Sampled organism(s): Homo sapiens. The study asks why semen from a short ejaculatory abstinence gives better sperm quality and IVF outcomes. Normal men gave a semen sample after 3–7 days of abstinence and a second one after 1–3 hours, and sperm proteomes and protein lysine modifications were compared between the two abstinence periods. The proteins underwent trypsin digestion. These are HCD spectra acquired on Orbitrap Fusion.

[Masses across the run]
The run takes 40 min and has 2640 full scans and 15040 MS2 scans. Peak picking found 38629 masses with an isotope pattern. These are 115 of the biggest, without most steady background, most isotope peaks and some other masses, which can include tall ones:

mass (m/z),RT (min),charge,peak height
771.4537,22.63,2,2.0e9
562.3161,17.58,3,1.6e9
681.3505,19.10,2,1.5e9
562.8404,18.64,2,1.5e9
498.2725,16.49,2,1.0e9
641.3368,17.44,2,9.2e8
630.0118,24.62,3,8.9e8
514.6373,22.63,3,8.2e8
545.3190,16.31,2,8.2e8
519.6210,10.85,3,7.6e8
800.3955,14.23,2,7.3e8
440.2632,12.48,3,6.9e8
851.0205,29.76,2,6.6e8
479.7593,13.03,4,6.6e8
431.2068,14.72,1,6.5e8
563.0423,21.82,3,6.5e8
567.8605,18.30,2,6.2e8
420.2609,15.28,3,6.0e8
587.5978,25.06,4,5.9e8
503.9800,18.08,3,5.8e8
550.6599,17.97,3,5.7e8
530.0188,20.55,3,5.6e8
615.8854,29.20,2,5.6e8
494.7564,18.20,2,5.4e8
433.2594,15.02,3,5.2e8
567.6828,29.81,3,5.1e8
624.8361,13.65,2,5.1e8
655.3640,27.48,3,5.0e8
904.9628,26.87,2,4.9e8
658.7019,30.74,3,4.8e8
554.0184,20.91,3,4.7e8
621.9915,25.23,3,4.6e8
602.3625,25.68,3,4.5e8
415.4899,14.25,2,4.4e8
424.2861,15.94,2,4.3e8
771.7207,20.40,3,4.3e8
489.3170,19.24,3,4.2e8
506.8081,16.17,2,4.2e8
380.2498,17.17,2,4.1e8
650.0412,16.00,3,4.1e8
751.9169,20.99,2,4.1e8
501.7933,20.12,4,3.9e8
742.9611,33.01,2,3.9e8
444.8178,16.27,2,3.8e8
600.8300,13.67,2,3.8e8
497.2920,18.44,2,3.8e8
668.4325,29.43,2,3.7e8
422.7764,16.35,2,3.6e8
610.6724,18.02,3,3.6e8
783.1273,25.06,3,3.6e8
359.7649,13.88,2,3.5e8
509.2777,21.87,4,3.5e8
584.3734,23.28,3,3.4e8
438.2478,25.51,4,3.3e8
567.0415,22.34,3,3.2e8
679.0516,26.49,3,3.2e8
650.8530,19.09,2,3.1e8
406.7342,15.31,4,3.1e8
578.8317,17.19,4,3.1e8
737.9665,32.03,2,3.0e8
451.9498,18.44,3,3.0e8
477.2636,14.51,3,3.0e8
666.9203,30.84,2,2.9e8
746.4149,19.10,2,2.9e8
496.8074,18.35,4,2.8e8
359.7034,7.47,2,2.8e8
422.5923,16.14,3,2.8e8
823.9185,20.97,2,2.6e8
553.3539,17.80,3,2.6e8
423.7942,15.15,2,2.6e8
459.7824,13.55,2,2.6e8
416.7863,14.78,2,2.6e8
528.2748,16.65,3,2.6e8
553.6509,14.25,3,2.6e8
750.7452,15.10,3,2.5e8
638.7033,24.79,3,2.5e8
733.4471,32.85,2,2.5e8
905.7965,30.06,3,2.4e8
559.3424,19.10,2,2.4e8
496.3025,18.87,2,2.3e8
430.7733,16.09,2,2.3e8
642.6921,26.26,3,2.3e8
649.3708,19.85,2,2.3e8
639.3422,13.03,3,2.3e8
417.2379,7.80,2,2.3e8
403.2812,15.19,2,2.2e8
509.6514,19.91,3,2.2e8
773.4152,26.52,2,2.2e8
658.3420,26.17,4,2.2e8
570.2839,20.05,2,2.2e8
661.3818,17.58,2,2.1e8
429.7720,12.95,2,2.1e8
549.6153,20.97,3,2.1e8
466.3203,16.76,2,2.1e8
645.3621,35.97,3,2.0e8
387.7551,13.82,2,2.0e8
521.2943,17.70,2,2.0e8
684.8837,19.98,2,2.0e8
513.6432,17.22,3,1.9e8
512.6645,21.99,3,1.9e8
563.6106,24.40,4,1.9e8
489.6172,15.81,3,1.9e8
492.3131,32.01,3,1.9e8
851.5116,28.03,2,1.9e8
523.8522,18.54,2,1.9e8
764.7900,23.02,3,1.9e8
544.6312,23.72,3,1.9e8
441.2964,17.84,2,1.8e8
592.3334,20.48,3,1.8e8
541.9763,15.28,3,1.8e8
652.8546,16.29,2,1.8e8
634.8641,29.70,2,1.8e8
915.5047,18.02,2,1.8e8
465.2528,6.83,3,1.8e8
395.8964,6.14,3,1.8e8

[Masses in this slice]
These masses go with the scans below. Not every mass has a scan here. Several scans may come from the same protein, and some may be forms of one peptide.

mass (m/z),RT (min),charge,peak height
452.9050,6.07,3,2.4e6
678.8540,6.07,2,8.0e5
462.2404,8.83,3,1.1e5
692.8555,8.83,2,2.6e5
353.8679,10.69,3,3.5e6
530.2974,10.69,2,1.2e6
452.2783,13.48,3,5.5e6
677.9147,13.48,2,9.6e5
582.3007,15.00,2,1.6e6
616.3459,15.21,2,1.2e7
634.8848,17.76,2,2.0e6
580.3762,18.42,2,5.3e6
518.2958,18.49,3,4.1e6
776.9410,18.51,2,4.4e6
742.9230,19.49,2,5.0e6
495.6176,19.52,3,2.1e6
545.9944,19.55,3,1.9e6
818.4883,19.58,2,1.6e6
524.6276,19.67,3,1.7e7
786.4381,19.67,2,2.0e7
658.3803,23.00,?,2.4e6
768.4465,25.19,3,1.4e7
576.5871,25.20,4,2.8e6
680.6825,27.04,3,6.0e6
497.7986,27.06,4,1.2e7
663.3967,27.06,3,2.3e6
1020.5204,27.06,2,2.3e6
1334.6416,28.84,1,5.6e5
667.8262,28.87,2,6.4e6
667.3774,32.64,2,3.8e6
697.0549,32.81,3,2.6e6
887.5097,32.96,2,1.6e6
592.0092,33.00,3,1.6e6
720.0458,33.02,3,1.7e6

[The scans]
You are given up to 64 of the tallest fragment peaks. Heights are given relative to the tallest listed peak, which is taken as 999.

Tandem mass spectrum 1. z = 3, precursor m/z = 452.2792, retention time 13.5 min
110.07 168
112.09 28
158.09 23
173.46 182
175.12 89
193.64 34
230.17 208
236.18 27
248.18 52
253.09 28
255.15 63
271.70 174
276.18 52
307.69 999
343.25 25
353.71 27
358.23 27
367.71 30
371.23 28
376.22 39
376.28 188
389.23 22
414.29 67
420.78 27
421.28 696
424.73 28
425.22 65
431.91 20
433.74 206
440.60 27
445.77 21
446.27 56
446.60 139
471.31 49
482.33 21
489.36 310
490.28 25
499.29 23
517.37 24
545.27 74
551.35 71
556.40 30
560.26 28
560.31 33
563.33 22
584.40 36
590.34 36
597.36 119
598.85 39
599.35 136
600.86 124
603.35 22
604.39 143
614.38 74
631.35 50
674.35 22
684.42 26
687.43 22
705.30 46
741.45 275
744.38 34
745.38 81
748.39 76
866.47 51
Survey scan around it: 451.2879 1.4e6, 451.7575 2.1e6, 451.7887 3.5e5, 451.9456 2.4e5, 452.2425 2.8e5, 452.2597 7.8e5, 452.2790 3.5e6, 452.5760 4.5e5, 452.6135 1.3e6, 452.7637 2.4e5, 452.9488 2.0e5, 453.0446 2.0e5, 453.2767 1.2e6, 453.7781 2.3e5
Possible identities:
- [TMT6plex]-RLDHDLK[TMT6plex] (confidence 99%)
Protein: Armadillo repeat-containing protein 8 (ARMC8, Q8IUR7)
Marked peaks:
376.28: y1 +K[TMT6plex]
489.36: y2 +L
604.39: y3 +D
741.45: y4 +H
371.23: y4²⁺
193.64: b1²⁺ +[TMT6plex]-R
614.38: b3 +LD
307.69: b3²⁺
376.22: b4²⁺ +H
866.47: b5 +D
433.74: b5²⁺
490.28: b6²⁺ +L
482.33: b2-NH3
597.36: b3-NH3
367.71: b4-NH3²⁺
424.73: b5-H2O²⁺
425.22: b5-NH3²⁺
446.27: parent-H2O³⁺
446.60: parent-NH3³⁺
253.09: int DH
110.07: immonium H
112.09: immonium R-NH3
230.17: cleaved tag

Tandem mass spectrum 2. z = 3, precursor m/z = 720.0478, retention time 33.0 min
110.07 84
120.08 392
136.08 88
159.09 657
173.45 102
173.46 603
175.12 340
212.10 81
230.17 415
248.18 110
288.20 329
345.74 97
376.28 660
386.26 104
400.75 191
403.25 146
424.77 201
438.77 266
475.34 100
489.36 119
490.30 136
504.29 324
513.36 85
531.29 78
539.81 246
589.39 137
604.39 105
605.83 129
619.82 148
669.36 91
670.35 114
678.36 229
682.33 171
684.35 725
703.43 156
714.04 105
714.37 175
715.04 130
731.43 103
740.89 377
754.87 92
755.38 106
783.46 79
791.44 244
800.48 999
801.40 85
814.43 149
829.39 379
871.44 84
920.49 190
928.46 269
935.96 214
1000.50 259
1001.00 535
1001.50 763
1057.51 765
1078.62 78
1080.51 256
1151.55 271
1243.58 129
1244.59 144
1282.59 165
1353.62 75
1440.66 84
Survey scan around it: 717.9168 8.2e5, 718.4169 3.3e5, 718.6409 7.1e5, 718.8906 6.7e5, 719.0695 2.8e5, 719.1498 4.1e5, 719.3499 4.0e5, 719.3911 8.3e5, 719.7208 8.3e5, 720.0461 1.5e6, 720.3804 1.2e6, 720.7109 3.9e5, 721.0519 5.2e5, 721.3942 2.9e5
Possible identities:
- [TMT6plex]-K[TMT6plex]MSAMAC[Carbamidomethyl]EIFNELR (confidence 99%)
Protein: Kelch-like protein 10 (KLHL10, Q6JEL2)
Marked peaks:
175.12: y1 +R
288.20: y2 +L
531.29: y4 +NE
678.36: y5 +F
791.44: y6 +I
920.49: y7 +E
1080.51: y8 +C[Carbamidomethyl]
1151.55: y9 +A
1282.59: y10 +M
1353.62: y11 +A
1440.66: y12 +S
403.25: b3²⁺ +[TMT6plex]-K[TMT6plex]MS
438.77: b4²⁺ +A
504.29: b5²⁺ +M
1078.62: b6 +A
539.81: b6²⁺
619.82: b7²⁺ +C[Carbamidomethyl]
684.35: b8²⁺ +E
740.89: b9²⁺ +I
814.43: b10²⁺ +F
871.44: b11²⁺ +N
935.96: b12²⁺ +E
714.04: parent-H2O³⁺
714.37: parent-NH3³⁺
120.08: immonium F
230.17: cleaved tag

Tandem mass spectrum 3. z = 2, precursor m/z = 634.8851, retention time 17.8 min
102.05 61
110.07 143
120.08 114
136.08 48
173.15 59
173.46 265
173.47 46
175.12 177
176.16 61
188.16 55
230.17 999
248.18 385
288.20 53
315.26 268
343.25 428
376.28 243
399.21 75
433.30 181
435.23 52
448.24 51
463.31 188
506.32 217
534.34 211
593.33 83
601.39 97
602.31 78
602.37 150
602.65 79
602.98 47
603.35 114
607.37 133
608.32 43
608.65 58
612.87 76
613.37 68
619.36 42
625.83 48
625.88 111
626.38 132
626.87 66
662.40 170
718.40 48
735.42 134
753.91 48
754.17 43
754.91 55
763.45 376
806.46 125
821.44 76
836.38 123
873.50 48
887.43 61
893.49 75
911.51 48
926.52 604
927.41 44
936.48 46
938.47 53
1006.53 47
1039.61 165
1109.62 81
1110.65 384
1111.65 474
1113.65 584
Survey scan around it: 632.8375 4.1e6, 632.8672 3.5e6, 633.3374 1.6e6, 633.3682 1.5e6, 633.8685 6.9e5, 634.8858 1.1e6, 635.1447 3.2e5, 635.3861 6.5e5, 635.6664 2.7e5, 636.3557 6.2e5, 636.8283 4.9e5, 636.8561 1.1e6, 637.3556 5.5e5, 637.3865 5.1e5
Possible identities:
- [TMT6plex]-IYTQASK[TMT6plex] (confidence 99%)
Protein: Spermatogenesis-associated protein 31H1 (SPATA31H1, Q68DN1)
Marked peaks:
376.28: y1 +K[TMT6plex]
463.31: y2 +S
534.34: y3 +A
662.40: y4 +Q
763.45: y5 +T
926.52: y6 +Y
343.25: b1 +[TMT6plex]-I
506.32: b2 +Y
607.37: b3 +T
735.42: b4 +Q
806.46: b5 +A
893.49: b6 +S
718.40: b4-NH3
315.26: a1
625.88: parent-H2O²⁺
136.08: immonium Y
230.17: cleaved tag
626.38: parent-H2O²⁺ isotope

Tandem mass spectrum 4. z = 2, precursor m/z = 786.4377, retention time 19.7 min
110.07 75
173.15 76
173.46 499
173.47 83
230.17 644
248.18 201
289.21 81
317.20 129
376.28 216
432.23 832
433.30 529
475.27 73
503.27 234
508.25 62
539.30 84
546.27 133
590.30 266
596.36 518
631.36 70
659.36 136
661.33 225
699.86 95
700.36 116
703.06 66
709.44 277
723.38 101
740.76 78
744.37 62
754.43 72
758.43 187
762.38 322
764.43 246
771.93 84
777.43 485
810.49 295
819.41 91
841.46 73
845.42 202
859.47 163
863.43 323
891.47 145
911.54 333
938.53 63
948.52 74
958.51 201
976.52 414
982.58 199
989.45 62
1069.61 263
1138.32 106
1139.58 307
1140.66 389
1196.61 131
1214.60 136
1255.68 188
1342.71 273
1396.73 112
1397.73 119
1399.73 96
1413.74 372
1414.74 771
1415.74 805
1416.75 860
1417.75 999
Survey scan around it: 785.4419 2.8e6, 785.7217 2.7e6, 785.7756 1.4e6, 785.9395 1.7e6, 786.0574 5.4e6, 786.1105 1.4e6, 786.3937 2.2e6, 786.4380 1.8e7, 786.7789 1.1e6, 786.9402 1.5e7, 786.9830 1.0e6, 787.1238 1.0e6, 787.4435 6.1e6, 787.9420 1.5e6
Possible identities:
- [TMT6plex]-SDASATTLYGK[TMT6plex] (confidence 99%)
Protein: Kelch-like protein 10 (KLHL10, Q6JEL2)
Marked peaks:
376.28: y1 +K[TMT6plex]
433.30: y2 +G
596.36: y3 +Y
709.44: y4 +L
810.49: y5 +T
911.54: y6 +T
982.58: y7 +A
1069.61: y8 +S
1255.68: y10 +DA
317.20: b1 +[TMT6plex]-S
432.23: b2 +D
503.27: b3 +A
590.30: b4 +S
661.33: b5 +A
762.38: b6 +T
863.43: b7 +T
976.52: b8 +L
1139.58: b9 +Y
1196.61: b10 +G
744.37: b6-H2O
845.42: b7-H2O
958.51: b8-H2O
289.21: a1
475.27: a3
948.52: a8
777.43: parent-H2O²⁺
230.17: cleaved tag

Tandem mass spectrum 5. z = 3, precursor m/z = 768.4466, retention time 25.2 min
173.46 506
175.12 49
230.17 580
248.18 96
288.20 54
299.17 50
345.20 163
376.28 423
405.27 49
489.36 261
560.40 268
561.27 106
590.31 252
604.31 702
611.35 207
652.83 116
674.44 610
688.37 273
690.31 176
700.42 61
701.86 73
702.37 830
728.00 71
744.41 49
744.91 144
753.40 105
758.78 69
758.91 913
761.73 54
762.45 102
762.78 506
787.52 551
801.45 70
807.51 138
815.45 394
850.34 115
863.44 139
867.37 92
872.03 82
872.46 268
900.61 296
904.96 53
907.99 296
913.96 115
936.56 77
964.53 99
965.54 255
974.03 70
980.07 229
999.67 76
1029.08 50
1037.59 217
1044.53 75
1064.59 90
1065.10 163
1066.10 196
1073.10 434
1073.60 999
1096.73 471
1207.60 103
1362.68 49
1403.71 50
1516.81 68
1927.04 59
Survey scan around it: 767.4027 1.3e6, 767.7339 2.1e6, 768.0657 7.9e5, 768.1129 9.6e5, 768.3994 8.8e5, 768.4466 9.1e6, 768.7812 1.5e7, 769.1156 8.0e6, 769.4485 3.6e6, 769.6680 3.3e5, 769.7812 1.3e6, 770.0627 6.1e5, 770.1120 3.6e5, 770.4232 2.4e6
Possible identities:
- [TMT6plex]-DSEEC[Carbamidomethyl]K[TMT6plex]PVIINALK[TMT6plex] (confidence 99%)
Protein: Kelch-like protein 10 (KLHL10, Q6JEL2)
Marked peaks:
376.28: y1 +K[TMT6plex]
489.36: y2 +L
560.40: y3 +A
674.44: y4 +N
787.52: y5 +I
900.61: y6 +I
999.67: y7 +V
1096.73: y8 +P
807.51: y10²⁺ +C[Carbamidomethyl]K[TMT6plex]
872.03: y11²⁺ +E
936.56: y12²⁺ +E
980.07: y13²⁺ +S
345.20: b1 +[TMT6plex]-D
561.27: b3 +SE
690.31: b4 +E
850.34: b5 +C[Carbamidomethyl]
1207.60: b6 +K[TMT6plex]
604.31: b6²⁺
652.83: b7²⁺ +P
702.37: b8²⁺ +V
1516.81: b9 +I
758.91: b9²⁺
815.45: b10²⁺ +I
872.46: b11²⁺ +N
907.99: b12²⁺ +A
964.53: b13²⁺ +L
762.45: parent-H2O³⁺
762.78: parent-NH3³⁺
299.17: int INA
230.17: cleaved tag

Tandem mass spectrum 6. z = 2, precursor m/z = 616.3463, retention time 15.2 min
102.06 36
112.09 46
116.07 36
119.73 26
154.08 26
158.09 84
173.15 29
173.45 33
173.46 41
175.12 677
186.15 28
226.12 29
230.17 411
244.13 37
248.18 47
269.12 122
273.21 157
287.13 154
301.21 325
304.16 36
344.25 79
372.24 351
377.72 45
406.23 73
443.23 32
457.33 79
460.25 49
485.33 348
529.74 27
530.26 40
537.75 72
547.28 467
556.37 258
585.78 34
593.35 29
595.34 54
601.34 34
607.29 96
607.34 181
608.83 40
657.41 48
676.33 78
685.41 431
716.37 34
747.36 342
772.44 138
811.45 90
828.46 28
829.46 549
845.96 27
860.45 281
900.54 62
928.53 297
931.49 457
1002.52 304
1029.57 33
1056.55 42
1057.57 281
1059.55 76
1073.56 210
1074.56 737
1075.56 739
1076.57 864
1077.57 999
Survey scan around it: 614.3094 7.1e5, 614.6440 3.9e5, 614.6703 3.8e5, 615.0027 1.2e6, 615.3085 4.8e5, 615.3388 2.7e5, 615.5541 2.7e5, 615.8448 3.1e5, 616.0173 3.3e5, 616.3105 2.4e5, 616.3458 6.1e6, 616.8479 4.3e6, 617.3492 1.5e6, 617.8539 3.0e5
Possible identities:
- [TMT6plex]-AAIAESGVER (confidence 99%)
Protein: Proteasome subunit beta type-6 (PSMB6, P28072)
Marked peaks:
175.12: y1 +R
304.16: y2 +E
460.25: y4 +GV
547.28: y5 +S
676.33: y6 +E
747.36: y7 +A
860.45: y8 +I
931.49: y9 +A
301.21: b1 +[TMT6plex]-A
372.24: b2 +A
485.33: b3 +I
556.37: b4 +A
685.41: b5 +E
772.44: b6 +S
829.46: b7 +G
928.53: b8 +V
1057.57: b9 +E
158.09: y1-NH3
287.13: y2-NH3
443.23: y4-NH3
530.26: y5-NH3
811.45: b7-H2O
273.21: a1
344.25: a2
457.33: a3
657.41: a5
900.54: a8
1029.57: a9
607.34: parent-H2O²⁺
226.12: int SGV-H2O
244.13: int SGV
102.06: immonium E
112.09: immonium R-NH3
230.17: cleaved tag

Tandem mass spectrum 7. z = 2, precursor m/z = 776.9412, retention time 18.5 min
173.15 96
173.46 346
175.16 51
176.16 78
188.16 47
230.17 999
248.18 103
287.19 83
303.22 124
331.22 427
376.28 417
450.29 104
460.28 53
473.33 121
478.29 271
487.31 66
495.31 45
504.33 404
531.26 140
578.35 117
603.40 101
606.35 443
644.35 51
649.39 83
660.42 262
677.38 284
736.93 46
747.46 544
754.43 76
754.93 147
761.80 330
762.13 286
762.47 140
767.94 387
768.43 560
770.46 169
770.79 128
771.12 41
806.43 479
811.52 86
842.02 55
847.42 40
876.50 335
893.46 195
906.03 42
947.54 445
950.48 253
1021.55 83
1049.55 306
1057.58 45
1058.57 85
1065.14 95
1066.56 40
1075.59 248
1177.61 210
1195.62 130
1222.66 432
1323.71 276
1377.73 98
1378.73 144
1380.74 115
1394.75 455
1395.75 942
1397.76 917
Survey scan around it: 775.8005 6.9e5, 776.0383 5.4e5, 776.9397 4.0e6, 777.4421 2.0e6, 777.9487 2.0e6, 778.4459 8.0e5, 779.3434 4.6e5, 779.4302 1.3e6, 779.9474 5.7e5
Possible identities:
- [TMT6plex]-TFQAESGVQK[TMT6plex] (confidence 99%)
Protein: Spermatogenesis-associated protein 31H1 (SPATA31H1, Q68DN1)
Marked peaks:
376.28: y1 +K[TMT6plex]
504.33: y2 +Q
603.40: y3 +V
660.42: y4 +G
747.46: y5 +S
876.50: y6 +E
947.54: y7 +A
1075.59: y8 +Q
1222.66: y9 +F
331.22: b1 +[TMT6plex]-T
478.29: b2 +F
606.35: b3 +Q
677.38: b4 +A
806.43: b5 +E
893.46: b6 +S
950.48: b7 +G
1049.55: b8 +V
1177.61: b9 +Q
487.31: y2-NH3
1057.58: y8-H2O
1058.57: y8-NH3
460.28: b2-H2O
303.22: a1
450.29: a2
578.35: a3
649.39: a4
1021.55: a8
767.94: parent-H2O²⁺
768.43: parent-NH3²⁺
230.17: cleaved tag

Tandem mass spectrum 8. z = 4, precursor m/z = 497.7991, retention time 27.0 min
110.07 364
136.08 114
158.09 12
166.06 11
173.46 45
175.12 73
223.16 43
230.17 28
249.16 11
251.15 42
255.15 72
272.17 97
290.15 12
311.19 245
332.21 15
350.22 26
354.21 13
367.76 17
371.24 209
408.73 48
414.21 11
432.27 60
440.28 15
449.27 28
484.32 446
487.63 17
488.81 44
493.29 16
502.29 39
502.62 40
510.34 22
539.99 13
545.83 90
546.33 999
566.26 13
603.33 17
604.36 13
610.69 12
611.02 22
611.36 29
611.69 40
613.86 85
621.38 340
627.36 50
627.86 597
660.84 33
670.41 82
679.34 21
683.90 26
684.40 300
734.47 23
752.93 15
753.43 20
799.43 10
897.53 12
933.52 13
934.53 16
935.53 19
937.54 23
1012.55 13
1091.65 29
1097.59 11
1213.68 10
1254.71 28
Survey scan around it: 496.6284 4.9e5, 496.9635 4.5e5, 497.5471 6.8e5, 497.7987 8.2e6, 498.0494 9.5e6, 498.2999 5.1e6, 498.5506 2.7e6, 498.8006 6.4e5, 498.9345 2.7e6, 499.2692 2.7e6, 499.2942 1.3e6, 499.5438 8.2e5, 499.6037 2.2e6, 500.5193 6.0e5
Possible identities:
- [TMT6plex]-FK[TMT6plex]ELDYIHIVPR (confidence 99%)
Protein: Doublecortin domain-containing protein 2C (DCDC2C, A8MYV0)
Marked peaks:
175.12: y1 +R
272.17: y2 +P
371.24: y3 +V
484.32: y4 +I
621.38: y5 +H
311.19: y5²⁺
734.47: y6 +I
897.53: y7 +Y
449.27: y7²⁺
1012.55: y8 +D
367.76: b2²⁺ +[TMT6plex]-FK[TMT6plex]
432.27: b3²⁺ +E
488.81: b4²⁺ +L
1091.65: b5 +D
546.33: b5²⁺
1254.71: b6 +Y
627.86: b6²⁺
684.40: b7²⁺ +I
752.93: b8²⁺ +H
502.29: b8³⁺
539.99: b9³⁺ +I
158.09: y1-NH3
255.15: y2-NH3
354.21: y3-NH3
604.36: y5-NH3
493.29: parent-H2O⁴⁺
223.16: int IH-CO
251.15: int IH
350.22: int HIV
414.21: int YIH
110.07: immonium H
136.08: immonium Y
230.17: cleaved tag
502.62: b8³⁺ isotope
753.43: b8²⁺ isotope

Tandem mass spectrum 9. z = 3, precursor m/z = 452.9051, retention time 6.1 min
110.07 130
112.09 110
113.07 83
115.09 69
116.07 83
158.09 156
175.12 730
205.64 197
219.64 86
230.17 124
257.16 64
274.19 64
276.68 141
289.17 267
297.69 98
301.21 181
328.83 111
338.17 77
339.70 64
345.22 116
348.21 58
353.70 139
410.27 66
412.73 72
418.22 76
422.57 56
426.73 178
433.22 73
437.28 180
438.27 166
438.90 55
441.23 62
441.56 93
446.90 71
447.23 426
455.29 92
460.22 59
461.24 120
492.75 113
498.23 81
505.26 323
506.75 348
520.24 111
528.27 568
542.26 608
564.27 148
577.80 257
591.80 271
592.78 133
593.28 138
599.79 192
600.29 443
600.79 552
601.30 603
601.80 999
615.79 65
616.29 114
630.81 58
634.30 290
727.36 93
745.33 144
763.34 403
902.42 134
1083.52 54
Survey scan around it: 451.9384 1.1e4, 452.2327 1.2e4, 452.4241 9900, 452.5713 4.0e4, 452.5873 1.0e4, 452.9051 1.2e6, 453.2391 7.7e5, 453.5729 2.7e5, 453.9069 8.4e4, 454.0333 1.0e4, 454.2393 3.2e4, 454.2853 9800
Possible identities:
- [TMT6plex]-AHREEC[Carbamidomethyl]AVR (confidence 99%)
Protein: Cilia- and flagella-associated protein 77 (CFAP77, Q6ZQR2)
Marked peaks:
175.12: y1 +R
274.19: y2 +V
345.22: y3 +A
505.26: y4 +C[Carbamidomethyl]
634.30: y5 +E
763.34: y6 +E
460.22: y7²⁺ +R
301.21: b1 +[TMT6plex]-A
438.27: b2 +H
219.64: b2²⁺
297.69: b3²⁺ +R
426.73: b5²⁺ +EE
506.75: b6²⁺ +C[Carbamidomethyl]
1083.52: b7 +A
542.26: b7²⁺
591.80: b8²⁺ +V
158.09: y1-NH3
257.16: y2-NH3
616.29: y5-H2O
745.33: y6-H2O
902.42: y7-NH3
520.24: y8-NH3²⁺
289.17: b3-NH3²⁺
353.70: b4-NH3²⁺
418.22: b5-NH3²⁺
498.23: b6-NH3²⁺
410.27: a2
446.90: parent-H2O³⁺
447.23: parent-NH3³⁺
110.07: immonium H
112.09: immonium R-NH3
230.17: cleaved tag

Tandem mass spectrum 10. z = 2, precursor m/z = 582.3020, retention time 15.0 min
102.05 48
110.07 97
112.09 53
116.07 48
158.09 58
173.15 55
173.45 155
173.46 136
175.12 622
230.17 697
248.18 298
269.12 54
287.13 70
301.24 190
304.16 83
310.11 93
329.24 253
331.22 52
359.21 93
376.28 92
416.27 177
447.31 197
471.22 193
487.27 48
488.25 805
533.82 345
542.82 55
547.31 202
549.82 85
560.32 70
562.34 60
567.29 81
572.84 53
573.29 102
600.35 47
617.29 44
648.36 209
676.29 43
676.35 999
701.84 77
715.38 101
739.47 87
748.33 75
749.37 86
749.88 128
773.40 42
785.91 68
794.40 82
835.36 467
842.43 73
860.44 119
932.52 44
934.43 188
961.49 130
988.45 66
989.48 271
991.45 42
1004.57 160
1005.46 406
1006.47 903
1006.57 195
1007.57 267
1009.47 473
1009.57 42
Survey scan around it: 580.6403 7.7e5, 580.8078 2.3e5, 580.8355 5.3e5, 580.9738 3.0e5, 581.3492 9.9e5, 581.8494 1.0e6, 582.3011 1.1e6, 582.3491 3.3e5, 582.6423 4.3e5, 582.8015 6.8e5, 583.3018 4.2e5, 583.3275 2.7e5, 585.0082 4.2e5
Possible identities:
- [TMT6plex]-VSMEPSER (confidence 99%)
Protein: F-actin-uncapping protein LRRC16A (CARMIL1, Q5VZK9)
Marked peaks:
175.12: y1 +R
304.16: y2 +E
488.25: y4 +PS
617.29: y5 +E
748.33: y6 +M
835.36: y7 +S
329.24: b1 +[TMT6plex]-V
416.27: b2 +S
547.31: b3 +M
676.35: b4 +E
773.40: b5 +P
860.44: b6 +S
989.48: b7 +E
158.09: y1-NH3
287.13: y2-NH3
471.22: y4-NH3
842.43: b6-H2O
301.24: a1
648.36: a4
961.49: a7
573.29: parent-H2O²⁺
102.05: immonium E
112.09: immonium R-NH3
230.17: cleaved tag

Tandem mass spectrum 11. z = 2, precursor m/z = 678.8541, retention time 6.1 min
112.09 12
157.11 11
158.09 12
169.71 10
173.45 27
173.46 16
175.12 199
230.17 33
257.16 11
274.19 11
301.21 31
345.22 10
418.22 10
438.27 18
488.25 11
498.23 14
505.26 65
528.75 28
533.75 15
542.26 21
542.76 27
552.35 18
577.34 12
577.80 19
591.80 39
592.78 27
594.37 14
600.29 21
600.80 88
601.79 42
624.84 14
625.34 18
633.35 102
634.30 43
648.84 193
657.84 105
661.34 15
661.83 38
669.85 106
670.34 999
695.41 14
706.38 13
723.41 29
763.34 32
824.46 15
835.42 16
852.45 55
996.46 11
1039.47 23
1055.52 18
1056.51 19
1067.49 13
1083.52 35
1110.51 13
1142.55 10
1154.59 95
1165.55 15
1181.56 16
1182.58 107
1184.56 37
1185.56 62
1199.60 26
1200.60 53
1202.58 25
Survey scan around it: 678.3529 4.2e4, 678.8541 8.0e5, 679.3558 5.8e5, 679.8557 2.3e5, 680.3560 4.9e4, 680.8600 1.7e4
The same neutral mass as scan 9, at another charge and at about the same time. Shared peaks include scan 9's b7²⁺, b8²⁺, y1, y2, y3, y4, y5 and y6.
Possible identities:
- [TMT6plex]-AHREEC[Carbamidomethyl]AVR (confidence 99%)
Protein: Cilia- and flagella-associated protein 77 (CFAP77, Q6ZQR2)
Marked peaks:
175.12: y1 +R
274.19: y2 +V
345.22: y3 +A
505.26: y4 +C[Carbamidomethyl]
634.30: y5 +E
763.34: y6 +E
528.75: y8²⁺ +HR
301.21: b1 +[TMT6plex]-A
438.27: b2 +H
594.37: b3 +R
723.41: b4 +E
852.45: b5 +E
1083.52: b7 +C[Carbamidomethyl]A
542.26: b7²⁺
1182.58: b8 +V
591.80: b8²⁺
157.11: y1-H2O
158.09: y1-NH3
257.16: y2-NH3
1039.47: y8-NH3
577.34: b3-NH3
706.38: b4-NH3
835.42: b5-NH3
418.22: b5-NH3²⁺
498.23: b6-NH3²⁺
533.75: b7-NH3²⁺
695.41: a4
824.46: a5
1055.52: a7
1154.59: a8
669.85: parent-H2O²⁺
670.34: parent-NH3²⁺
112.09: immonium R-NH3
230.17: cleaved tag
542.76: b7²⁺ isotope

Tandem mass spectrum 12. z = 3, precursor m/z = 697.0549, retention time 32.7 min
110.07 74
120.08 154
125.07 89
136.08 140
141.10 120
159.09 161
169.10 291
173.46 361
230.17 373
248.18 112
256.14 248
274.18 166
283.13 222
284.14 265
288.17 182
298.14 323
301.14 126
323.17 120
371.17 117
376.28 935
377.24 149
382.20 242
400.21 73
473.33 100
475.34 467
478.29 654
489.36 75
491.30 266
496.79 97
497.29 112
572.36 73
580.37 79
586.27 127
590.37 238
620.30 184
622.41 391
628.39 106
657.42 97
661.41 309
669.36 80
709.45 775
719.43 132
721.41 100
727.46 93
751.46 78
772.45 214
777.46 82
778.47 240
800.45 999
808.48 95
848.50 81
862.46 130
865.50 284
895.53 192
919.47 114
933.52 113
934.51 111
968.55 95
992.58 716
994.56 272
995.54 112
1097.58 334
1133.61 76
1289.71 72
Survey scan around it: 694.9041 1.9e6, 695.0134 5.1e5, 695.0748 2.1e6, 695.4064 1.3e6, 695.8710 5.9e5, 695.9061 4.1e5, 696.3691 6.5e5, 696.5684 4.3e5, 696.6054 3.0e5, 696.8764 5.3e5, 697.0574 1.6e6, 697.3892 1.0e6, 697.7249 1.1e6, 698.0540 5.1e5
Possible identities:
- [TMT6plex]-FTPPQPAEPWSFVK[TMT6plex] (confidence 99%)
Protein: Liver carboxylesterase 1 (CES1, P23141)
Marked peaks:
376.28: y1 +K[TMT6plex]
475.34: y2 +V
622.41: y3 +F
709.45: y4 +S
895.53: y5 +W
992.58: y6 +P
496.79: y6²⁺
1289.71: y9 +PAE
377.24: b1 +[TMT6plex]-F
478.29: b2 +T
800.45: b5 +PPQ
968.55: b7 +PA
1097.58: b8 +E
772.45: a5
141.10: int PA-CO
169.10: int PA
256.14: int PW-CO
284.14: int PW
298.14: int PAE
323.17: int PPQ
371.17: int PWS
620.30: int PPQPAE
120.08: immonium F
159.09: immonium W
230.17: cleaved tag
497.29: y6²⁺ isotope

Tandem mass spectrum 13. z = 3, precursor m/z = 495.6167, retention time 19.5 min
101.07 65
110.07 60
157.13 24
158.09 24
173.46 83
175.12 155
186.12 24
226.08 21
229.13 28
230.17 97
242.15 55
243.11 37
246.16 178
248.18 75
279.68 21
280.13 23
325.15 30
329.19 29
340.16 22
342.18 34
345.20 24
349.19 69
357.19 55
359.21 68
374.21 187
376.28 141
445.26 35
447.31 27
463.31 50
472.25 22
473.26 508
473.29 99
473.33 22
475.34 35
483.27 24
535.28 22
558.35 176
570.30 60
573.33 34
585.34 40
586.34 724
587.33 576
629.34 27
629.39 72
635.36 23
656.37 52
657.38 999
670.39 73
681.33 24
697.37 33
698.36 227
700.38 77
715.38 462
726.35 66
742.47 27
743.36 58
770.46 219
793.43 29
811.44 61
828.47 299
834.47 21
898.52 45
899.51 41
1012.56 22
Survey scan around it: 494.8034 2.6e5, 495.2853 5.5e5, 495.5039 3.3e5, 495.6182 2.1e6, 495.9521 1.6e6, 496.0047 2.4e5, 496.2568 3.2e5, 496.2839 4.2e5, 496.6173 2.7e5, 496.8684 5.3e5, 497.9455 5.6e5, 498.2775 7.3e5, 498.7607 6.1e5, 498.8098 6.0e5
Possible identities:
- [TMT6plex]-ENLALQNVQAR (confidence 99%)
Protein: Glutamine-dependent NAD(+) synthetase (NADSYN1, Q6IA69)
Marked peaks:
175.12: y1 +R
246.16: y2 +A
374.21: y3 +Q
473.29: y4 +V
587.33: y5 +N
715.38: y6 +Q
828.47: y7 +L
899.51: y8 +A
359.21: b1 +[TMT6plex]-E
473.26: b2 +N
586.34: b3 +L
657.38: b4 +A
770.46: b5 +L
898.52: b6 +Q
1012.56: b7 +N
158.09: y1-NH3
229.13: y2-NH3
357.19: y3-NH3
570.30: y5-NH3
698.36: y6-NH3
811.44: y7-NH3
445.26: a2
558.35: a3
742.47: a5
242.15: int LQ
243.11: int QN
342.18: int QNV
101.07: immonium Q
230.17: cleaved tag

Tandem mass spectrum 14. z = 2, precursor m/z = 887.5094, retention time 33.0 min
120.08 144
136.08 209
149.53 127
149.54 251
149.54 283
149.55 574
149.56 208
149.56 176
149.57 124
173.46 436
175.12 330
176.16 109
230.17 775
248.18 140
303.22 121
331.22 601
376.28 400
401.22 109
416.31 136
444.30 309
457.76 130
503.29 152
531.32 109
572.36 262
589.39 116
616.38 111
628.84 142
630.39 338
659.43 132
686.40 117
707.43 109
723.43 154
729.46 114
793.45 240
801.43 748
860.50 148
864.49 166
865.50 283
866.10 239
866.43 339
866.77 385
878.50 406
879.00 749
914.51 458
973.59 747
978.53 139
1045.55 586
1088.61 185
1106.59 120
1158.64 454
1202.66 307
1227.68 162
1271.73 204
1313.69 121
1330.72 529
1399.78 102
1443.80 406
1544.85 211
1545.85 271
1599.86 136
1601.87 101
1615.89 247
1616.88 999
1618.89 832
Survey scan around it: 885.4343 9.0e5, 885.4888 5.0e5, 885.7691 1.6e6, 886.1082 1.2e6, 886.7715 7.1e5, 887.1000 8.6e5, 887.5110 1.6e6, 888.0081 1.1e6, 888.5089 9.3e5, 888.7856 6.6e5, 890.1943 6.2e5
Possible identities:
- [TMT6plex]-TIQNDIMLLQLSR (confidence 99%)
Protein: Cathepsin G (CTSG, P08311)
Marked peaks:
175.12: y1 +R
503.29: y4 +QLS
616.38: y5 +L
729.46: y6 +L
860.50: y7 +M
973.59: y8 +I
1088.61: y9 +D
1202.66: y10 +N
1330.72: y11 +Q
1443.80: y12 +I
331.22: b1 +[TMT6plex]-T
444.30: b2 +I
572.36: b3 +Q
686.40: b4 +N
801.43: b5 +D
914.51: b6 +I
1045.55: b7 +M
1158.64: b8 +L
1271.73: b9 +L
1399.78: b10 +Q
1313.69: y11-NH3
303.22: a1
416.31: a2
878.50: parent-H2O²⁺
879.00: parent-NH3²⁺
230.17: cleaved tag

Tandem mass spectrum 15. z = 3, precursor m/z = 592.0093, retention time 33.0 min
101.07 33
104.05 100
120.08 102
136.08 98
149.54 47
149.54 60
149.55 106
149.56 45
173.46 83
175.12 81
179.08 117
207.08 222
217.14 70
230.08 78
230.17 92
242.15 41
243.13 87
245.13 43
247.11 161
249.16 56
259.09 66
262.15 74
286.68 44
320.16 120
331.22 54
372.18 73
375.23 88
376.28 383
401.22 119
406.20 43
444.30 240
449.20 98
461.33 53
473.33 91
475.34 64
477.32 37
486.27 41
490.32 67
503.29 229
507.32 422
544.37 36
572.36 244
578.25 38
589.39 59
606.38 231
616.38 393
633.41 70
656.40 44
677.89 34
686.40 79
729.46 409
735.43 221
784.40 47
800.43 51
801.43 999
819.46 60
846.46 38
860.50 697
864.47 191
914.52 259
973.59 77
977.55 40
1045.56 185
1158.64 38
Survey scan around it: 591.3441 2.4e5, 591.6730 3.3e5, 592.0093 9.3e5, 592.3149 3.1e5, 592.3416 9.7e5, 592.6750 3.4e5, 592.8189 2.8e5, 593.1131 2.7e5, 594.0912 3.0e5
Same neutral mass as scan 14, in a different charge state and at about the same time. The peaks in common include scan 14's b7, b8, y1, y4, y5, y6, y7 and y8.
Possible identities:
- [TMT6plex]-TIQNDIMLLQLSR (confidence 99%)
Protein: Cathepsin G (CTSG, P08311)
Marked peaks:
175.12: y1 +R
262.15: y2 +S
375.23: y3 +L
503.29: y4 +Q
616.38: y5 +L
729.46: y6 +L
860.50: y7 +M
973.59: y8 +I
331.22: b1 +[TMT6plex]-T
444.30: b2 +I
572.36: b3 +Q
686.40: b4 +N
801.43: b5 +D
914.52: b6 +I
1045.56: b7 +M
1158.64: b8 +L
486.27: y4-NH3
784.40: b5-NH3
544.37: a3
217.14: int IM-CO
230.08: int ND
242.15: int IQ
245.13: int IM
101.07: immonium Q
104.05: immonium M
230.17: cleaved tag

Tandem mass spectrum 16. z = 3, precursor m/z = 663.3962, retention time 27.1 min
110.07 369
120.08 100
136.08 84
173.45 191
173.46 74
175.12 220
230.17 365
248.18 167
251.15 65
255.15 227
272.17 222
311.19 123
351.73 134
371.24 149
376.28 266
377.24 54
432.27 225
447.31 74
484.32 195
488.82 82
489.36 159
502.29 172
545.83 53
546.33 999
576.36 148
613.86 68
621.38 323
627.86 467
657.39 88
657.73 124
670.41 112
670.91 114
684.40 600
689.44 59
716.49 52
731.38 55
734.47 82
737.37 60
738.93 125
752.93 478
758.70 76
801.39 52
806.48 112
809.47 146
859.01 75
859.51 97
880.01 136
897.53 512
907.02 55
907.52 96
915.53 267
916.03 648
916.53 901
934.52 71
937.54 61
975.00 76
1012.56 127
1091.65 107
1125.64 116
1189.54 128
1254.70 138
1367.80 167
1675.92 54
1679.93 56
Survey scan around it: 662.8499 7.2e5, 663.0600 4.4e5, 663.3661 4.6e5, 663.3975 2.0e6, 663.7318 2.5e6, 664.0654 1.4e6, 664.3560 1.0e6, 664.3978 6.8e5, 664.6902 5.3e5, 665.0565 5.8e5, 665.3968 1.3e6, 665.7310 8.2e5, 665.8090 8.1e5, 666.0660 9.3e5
Same neutral mass as scan 8, at another charge and at about the same time. Shared peaks include scan 8's y2, y3, y4, y5, y5²⁺, y6, y7 and y8.
Possible identities:
- [TMT6plex]-FK[TMT6plex]ELDYIHIVPR (confidence 99%)
Protein: Doublecortin domain-containing protein 2C (DCDC2C, A8MYV0)
Marked peaks:
175.12: y1 +R
272.17: y2 +P
371.24: y3 +V
484.32: y4 +I
621.38: y5 +H
311.19: y5²⁺
734.47: y6 +I
897.53: y7 +Y
1012.56: y8 +D
1125.64: y9 +L
806.48: y11²⁺ +K[TMT6plex]E
377.24: b1 +[TMT6plex]-F
432.27: b3²⁺ +K[TMT6plex]E
488.82: b4²⁺ +L
1091.65: b5 +D
546.33: b5²⁺
1254.70: b6 +Y
627.86: b6²⁺
1367.80: b7 +I
684.40: b7²⁺
752.93: b8²⁺ +H
809.47: b9²⁺ +I
859.01: b10²⁺ +V
255.15: y2-NH3
716.49: b2-H2O
657.39: parent-H2O³⁺
657.73: parent-NH3³⁺
251.15: int IH
110.07: immonium H
120.08: immonium F
136.08: immonium Y
230.17: cleaved tag
859.51: b10²⁺ isotope

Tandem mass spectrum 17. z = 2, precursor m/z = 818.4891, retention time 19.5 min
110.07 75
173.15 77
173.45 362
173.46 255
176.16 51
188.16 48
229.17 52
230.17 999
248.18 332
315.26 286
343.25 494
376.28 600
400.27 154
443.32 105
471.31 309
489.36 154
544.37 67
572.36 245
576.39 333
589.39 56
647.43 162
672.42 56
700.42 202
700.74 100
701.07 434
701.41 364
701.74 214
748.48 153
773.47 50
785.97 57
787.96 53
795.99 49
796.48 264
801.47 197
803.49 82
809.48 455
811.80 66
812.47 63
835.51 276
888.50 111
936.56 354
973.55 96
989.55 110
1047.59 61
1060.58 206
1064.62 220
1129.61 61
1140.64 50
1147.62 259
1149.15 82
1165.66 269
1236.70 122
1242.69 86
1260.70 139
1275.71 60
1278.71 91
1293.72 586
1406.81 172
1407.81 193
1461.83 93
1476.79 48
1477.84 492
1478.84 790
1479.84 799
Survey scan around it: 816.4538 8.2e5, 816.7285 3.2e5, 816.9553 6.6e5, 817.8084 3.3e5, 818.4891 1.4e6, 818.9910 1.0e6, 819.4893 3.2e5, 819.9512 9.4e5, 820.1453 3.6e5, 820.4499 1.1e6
Possible identities:
- [TMT6plex]-IGATQTSTASLK[TMT6plex] (confidence 99%)
Protein: Spermatogenesis-associated protein 31H1 (SPATA31H1, Q68DN1)
Marked peaks:
376.28: y1 +K[TMT6plex]
489.36: y2 +L
576.39: y3 +S
647.43: y4 +A
748.48: y5 +T
835.51: y6 +S
936.56: y7 +T
1064.62: y8 +Q
1165.66: y9 +T
1236.70: y10 +A
1293.72: y11 +G
343.25: b1 +[TMT6plex]-I
400.27: b2 +G
471.31: b3 +A
572.36: b4 +T
700.42: b5 +Q
801.47: b6 +T
888.50: b7 +S
989.55: b8 +T
1060.58: b9 +A
1147.62: b10 +S
1260.70: b11 +L
1047.59: y8-NH3
1275.71: y11-H2O
1129.61: b10-H2O
1242.69: b11-H2O
315.26: a1
443.32: a3
544.37: a4
672.42: a5
773.47: a6
809.48: parent-H2O²⁺
230.17: cleaved tag

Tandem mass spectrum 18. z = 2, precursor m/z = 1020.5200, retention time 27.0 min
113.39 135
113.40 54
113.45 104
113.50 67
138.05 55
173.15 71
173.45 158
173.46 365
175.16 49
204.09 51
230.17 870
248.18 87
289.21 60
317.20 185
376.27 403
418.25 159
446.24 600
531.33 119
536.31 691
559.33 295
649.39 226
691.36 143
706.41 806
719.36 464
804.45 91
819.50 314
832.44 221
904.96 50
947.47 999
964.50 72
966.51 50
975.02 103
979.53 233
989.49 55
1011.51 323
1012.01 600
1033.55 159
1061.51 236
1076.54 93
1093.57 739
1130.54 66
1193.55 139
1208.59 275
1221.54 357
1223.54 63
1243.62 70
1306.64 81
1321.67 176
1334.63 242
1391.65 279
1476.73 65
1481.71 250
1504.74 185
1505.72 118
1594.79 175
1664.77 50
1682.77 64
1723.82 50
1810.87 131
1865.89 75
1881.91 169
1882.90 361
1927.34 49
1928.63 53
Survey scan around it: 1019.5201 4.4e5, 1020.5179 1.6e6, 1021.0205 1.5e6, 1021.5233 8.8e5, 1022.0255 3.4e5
Possible identities:
- [TMT6plex]-SELC[Carbamidomethyl]LDNC[Carbamidomethyl]IGIC[Carbamidomethyl]K[TMT6plex] (confidence 99%)
Protein: Kelch-like protein 10 (KLHL10, Q6JEL2)
Marked peaks:
376.27: y1 +K[TMT6plex]
536.31: y2 +C[Carbamidomethyl]
649.39: y3 +I
706.41: y4 +G
819.50: y5 +I
979.53: y6 +C[Carbamidomethyl]
1093.57: y7 +N
1208.59: y8 +D
1321.67: y9 +L
1481.71: y10 +C[Carbamidomethyl]
1594.79: y11 +L
1723.82: y12 +E
317.20: b1 +[TMT6plex]-S
446.24: b2 +E
559.33: b3 +L
719.36: b4 +C[Carbamidomethyl]
832.44: b5 +L
947.47: b6 +D
1061.51: b7 +N
1221.54: b8 +C[Carbamidomethyl]
1334.63: b9 +I
1391.65: b10 +G
1504.74: b11 +I
1664.77: b12 +C[Carbamidomethyl]
1076.54: y7-NH3
289.21: a1
418.25: a2
531.33: a3
691.36: a4
804.45: a5
1193.55: a8
1306.64: a9
1476.73: a11
1011.51: parent-H2O²⁺
1012.01: parent-NH3²⁺
230.17: cleaved tag

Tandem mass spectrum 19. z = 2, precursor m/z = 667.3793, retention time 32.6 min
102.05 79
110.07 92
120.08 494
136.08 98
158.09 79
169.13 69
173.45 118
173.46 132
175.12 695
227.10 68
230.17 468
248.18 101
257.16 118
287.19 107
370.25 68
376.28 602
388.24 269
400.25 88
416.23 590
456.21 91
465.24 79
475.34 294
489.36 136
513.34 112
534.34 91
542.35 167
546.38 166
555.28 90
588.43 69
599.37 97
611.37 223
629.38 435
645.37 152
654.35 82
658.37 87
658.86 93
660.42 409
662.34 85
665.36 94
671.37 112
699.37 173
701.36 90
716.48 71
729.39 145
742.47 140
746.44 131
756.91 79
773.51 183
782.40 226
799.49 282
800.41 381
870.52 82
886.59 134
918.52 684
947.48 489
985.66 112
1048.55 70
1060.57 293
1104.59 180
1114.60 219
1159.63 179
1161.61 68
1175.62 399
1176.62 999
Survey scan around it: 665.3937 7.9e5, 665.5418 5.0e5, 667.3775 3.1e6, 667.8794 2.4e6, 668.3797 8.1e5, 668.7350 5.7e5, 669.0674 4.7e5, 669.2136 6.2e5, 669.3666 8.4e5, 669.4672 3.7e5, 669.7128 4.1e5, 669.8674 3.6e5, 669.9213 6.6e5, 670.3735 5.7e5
Possible identities:
- [TMT6plex]-GEPWTFLVR (confidence 99%)
Protein: Tyrosine-protein phosphatase non-receptor type 6 (PTPN6, P29350)
Marked peaks:
175.12: y1 +R
534.34: y4 +FLV
918.52: y7 +PWT
287.19: b1 +[TMT6plex]-G
416.23: b2 +E
699.37: b4 +PW
800.41: b5 +T
947.48: b6 +F
1060.57: b7 +L
1159.63: b8 +V
158.09: y1-NH3
257.16: y2-NH3
370.25: y3-NH3
782.40: b5-H2O
388.24: a2
671.37: a4
658.37: parent-H2O²⁺
658.86: parent-NH3²⁺
102.05: immonium E
120.08: immonium F
230.17: cleaved tag

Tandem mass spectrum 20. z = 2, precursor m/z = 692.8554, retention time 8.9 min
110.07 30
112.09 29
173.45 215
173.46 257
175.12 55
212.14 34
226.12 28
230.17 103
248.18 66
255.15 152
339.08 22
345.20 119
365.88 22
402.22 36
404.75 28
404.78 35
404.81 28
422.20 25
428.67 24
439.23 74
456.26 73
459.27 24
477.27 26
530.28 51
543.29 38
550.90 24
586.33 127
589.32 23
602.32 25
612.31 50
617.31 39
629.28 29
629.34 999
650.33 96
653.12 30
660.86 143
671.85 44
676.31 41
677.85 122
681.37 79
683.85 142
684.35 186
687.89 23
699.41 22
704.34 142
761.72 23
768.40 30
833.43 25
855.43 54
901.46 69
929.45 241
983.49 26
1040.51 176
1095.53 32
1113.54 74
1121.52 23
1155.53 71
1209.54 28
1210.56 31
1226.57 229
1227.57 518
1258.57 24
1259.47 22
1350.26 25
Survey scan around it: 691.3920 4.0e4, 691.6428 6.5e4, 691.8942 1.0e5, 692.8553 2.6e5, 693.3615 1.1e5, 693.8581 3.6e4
Possible identities:
- [TMT6plex]-DGQSSPQPSPR (confidence 99%)
Protein: F-actin-uncapping protein LRRC16A (CARMIL1, Q5VZK9)
Marked peaks:
175.12: y1 +R
456.26: y4 +PSP
681.37: y6 +PQ
768.40: y7 +S
855.43: y8 +S
983.49: y9 +Q
1040.51: y10 +G
345.20: b1 +[TMT6plex]-D
402.22: b2 +G
530.28: b3 +Q
617.31: b4 +S
704.34: b5 +S
929.45: b7 +PQ
1113.54: b9 +PS
255.15: y2-NH3
439.23: y4-NH3
1095.53: b9-H2O
589.32: a4
901.46: a7
683.85: parent-H2O²⁺
684.35: parent-NH3²⁺
112.09: immonium R-NH3
230.17: cleaved tag

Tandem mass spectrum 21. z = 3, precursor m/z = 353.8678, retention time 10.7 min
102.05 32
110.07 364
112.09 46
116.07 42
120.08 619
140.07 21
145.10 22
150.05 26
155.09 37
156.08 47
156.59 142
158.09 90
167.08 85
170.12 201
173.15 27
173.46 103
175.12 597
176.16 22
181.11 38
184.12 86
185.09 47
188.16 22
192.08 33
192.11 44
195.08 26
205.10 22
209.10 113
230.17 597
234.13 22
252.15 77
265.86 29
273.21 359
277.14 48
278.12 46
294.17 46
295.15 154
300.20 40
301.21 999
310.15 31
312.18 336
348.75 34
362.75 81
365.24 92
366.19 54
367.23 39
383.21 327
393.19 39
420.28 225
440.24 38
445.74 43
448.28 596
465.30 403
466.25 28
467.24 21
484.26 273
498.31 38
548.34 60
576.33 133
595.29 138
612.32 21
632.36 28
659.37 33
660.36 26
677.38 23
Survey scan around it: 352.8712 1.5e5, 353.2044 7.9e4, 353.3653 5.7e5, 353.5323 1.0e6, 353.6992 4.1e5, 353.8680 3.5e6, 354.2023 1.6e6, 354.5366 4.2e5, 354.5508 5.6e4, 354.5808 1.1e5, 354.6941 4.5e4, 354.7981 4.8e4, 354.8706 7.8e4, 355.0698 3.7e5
Possible identities:
- [TMT6plex]-AFQTAHR (confidence 99%)
Protein: Spermatogenesis-associated protein 31H1 (SPATA31H1, Q68DN1)
Marked peaks:
175.12: y1 +R
312.18: y2 +H
156.59: y2²⁺
383.21: y3 +A
192.11: y3²⁺
484.26: y4 +T
612.32: y5 +Q
301.21: b1 +[TMT6plex]-A
448.28: b2 +F
576.33: b3 +Q
677.38: b4 +T
158.09: y1-NH3
294.17: y2-H2O
295.15: y2-NH3
366.19: y3-NH3
466.25: y4-H2O
467.24: y4-NH3
595.29: y5-NH3
659.37: b4-H2O
273.21: a1
420.28: a2
548.34: a3
181.11: int AH-CO
209.10: int AH
310.15: int TAH
110.07: immonium H
112.09: immonium R-NH3
120.08: immonium F
230.17: cleaved tag

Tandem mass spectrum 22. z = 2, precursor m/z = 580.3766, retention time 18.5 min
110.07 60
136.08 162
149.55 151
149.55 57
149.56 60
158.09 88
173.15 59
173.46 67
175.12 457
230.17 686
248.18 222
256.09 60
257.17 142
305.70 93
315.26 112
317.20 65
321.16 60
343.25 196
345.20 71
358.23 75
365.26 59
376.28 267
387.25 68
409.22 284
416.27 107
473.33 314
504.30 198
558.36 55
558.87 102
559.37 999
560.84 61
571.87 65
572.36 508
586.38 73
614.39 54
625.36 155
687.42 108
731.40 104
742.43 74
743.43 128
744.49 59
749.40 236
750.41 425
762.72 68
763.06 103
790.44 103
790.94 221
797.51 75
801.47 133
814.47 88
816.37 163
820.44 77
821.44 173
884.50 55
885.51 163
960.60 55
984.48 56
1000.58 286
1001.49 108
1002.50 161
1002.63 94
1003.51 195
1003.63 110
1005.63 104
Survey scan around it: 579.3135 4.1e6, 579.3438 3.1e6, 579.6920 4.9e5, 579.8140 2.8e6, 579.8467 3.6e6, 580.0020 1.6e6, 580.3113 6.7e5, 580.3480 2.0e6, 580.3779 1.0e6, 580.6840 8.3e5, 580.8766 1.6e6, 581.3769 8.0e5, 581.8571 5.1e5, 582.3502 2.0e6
Possible identities:
- [TMT6plex]-SVGLTPK[TMT6plex] (confidence 90%)
Protein: Spermatogenesis-associated protein 31H1 (SPATA31H1, Q68DN1)
Marked peaks:
376.28: y1 +K[TMT6plex]
473.33: y2 +P
317.20: b1 +[TMT6plex]-S
416.27: b2 +V
586.38: b4 +GL
687.42: b5 +T
230.17: cleaved tag

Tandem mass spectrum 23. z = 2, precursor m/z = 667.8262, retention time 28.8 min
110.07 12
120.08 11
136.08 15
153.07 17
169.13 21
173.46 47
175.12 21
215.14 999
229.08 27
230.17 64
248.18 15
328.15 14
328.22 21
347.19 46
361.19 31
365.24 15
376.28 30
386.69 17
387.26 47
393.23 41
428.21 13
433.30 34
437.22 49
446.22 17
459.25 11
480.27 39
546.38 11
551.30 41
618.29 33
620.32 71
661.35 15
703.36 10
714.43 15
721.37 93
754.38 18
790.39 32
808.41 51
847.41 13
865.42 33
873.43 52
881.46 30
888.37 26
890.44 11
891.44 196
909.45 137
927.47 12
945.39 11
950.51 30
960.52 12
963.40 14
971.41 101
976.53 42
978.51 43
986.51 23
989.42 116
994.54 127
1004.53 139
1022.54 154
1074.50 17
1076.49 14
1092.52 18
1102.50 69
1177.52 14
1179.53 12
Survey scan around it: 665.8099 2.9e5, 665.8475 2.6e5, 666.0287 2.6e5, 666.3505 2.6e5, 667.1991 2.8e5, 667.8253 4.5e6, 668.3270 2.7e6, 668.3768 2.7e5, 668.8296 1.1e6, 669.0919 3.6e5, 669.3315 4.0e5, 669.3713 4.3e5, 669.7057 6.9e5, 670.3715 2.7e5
Possible identities:
- [TMT6plex]-YSAS[Phospho]TSTLPV (confidence 90%)
- [TMT6plex]-YSAST[Phospho]STLPV (confidence 10%)
Protein: Kelch-like protein 10 (KLHL10, Q6JEL2)
Marked peaks, assuming the first:
215.14: y2 +PV
328.22: y3 +L
393.23: b1 +[TMT6plex]-Y
480.27: b2 +S
551.30: b3 +A
620.32: b4-H3PO4
721.37: b5-H3PO4
808.41: b6-H3PO4
888.37: b6-H2O
909.45: b7-H3PO4
989.42: b7-H2O
1022.54: b8-H3PO4
1102.50: b8-H2O
365.24: a1
136.08: immonium Y
230.17: cleaved tag

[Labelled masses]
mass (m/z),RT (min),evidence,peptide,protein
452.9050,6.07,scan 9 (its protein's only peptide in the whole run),[TMT6plex]-AHREEC[Carbamidomethyl]AVR,CFAP77 (rests on one peptide)
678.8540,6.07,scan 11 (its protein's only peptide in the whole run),[TMT6plex]-AHREEC[Carbamidomethyl]AVR,CFAP77 (rests on one peptide)
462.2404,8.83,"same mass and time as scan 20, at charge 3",[TMT6plex]-DGQSSPQPSPR,CARMIL1
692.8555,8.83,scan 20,[TMT6plex]-DGQSSPQPSPR,CARMIL1
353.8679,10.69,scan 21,[TMT6plex]-AFQTAHR,SPATA31H1
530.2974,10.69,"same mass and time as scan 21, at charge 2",[TMT6plex]-AFQTAHR,SPATA31H1
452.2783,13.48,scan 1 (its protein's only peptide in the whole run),[TMT6plex]-RLDHDLK[TMT6plex],ARMC8 (rests on one peptide)
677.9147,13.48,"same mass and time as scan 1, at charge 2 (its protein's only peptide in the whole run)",[TMT6plex]-RLDHDLK[TMT6plex],ARMC8 (rests on one peptide)
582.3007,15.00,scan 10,[TMT6plex]-VSMEPSER,CARMIL1
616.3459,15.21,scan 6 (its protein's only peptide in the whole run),[TMT6plex]-AAIAESGVER,PSMB6 (rests on one peptide)
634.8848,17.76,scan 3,[TMT6plex]-IYTQASK[TMT6plex],SPATA31H1
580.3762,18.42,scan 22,[TMT6plex]-SVGLTPK[TMT6plex],SPATA31H1
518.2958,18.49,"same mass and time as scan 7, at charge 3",[TMT6plex]-TFQAESGVQK[TMT6plex],SPATA31H1
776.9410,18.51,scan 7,[TMT6plex]-TFQAESGVQK[TMT6plex],SPATA31H1
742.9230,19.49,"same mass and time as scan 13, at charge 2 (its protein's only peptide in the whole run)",[TMT6plex]-ENLALQNVQAR,NADSYN1 (rests on one peptide)
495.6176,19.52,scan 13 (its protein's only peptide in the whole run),[TMT6plex]-ENLALQNVQAR,NADSYN1 (rests on one peptide)
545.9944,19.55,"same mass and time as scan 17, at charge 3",[TMT6plex]-IGATQTSTASLK[TMT6plex],SPATA31H1
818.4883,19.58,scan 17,[TMT6plex]-IGATQTSTASLK[TMT6plex],SPATA31H1
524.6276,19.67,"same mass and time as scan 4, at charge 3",[TMT6plex]-SDASATTLYGK[TMT6plex],KLHL10
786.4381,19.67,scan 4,[TMT6plex]-SDASATTLYGK[TMT6plex],KLHL10
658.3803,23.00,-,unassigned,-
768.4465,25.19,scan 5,[TMT6plex]-DSEEC[Carbamidomethyl]K[TMT6plex]PVIINALK[TMT6plex],KLHL10
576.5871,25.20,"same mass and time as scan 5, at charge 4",[TMT6plex]-DSEEC[Carbamidomethyl]K[TMT6plex]PVIINALK[TMT6plex],KLHL10
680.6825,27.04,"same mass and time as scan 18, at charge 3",[TMT6plex]-SELC[Carbamidomethyl]LDNC[Carbamidomethyl]IGIC[Carbamidomethyl]K[TMT6plex],KLHL10
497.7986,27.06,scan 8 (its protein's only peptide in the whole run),[TMT6plex]-FK[TMT6plex]ELDYIHIVPR,DCDC2C (rests on one peptide)
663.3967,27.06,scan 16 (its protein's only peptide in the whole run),[TMT6plex]-FK[TMT6plex]ELDYIHIVPR,DCDC2C (rests on one peptide)
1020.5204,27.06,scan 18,[TMT6plex]-SELC[Carbamidomethyl]LDNC[Carbamidomethyl]IGIC[Carbamidomethyl]K[TMT6plex],KLHL10
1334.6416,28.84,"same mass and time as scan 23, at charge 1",[TMT6plex]-YSAS[Phospho]TSTLPV (site uncertain),KLHL10
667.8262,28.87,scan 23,[TMT6plex]-YSAS[Phospho]TSTLPV (site uncertain),KLHL10
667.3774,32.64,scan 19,[TMT6plex]-GEPWTFLVR,PTPN6
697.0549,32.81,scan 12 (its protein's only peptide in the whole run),[TMT6plex]-FTPPQPAEPWSFVK[TMT6plex],CES1 (rests on one peptide)
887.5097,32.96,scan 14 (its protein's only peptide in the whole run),[TMT6plex]-TIQNDIMLLQLSR,CTSG (rests on one peptide)
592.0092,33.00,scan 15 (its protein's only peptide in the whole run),[TMT6plex]-TIQNDIMLLQLSR,CTSG (rests on one peptide)
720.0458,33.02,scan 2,[TMT6plex]-K[TMT6plex]MSAMAC[Carbamidomethyl]EIFNELR,KLHL10

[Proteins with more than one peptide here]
- Scans 2, 4, 5, 18 and 23: 5 peptides of Kelch-like protein 10 (KLHL10, Q6JEL2). These scans cover residues 20-33, 134-146, 251-264, 424-434 and 599-608 of its 608 residues.
- Scans 3, 7, 17, 21 and 22: 5 peptides of Spermatogenesis-associated protein 31H1 (SPATA31H1, Q68DN1). These scans cover residues 178-184, 852-861, 1203-1209, 1327-1338 and 1360-1366 of its 1984 residues.
- Scans 10 and 20: 2 peptides of F-actin-uncapping protein LRRC16A (CARMIL1, Q5VZK9). These scans cover residues 130-137 and 1311-1321 of its 1371 residues.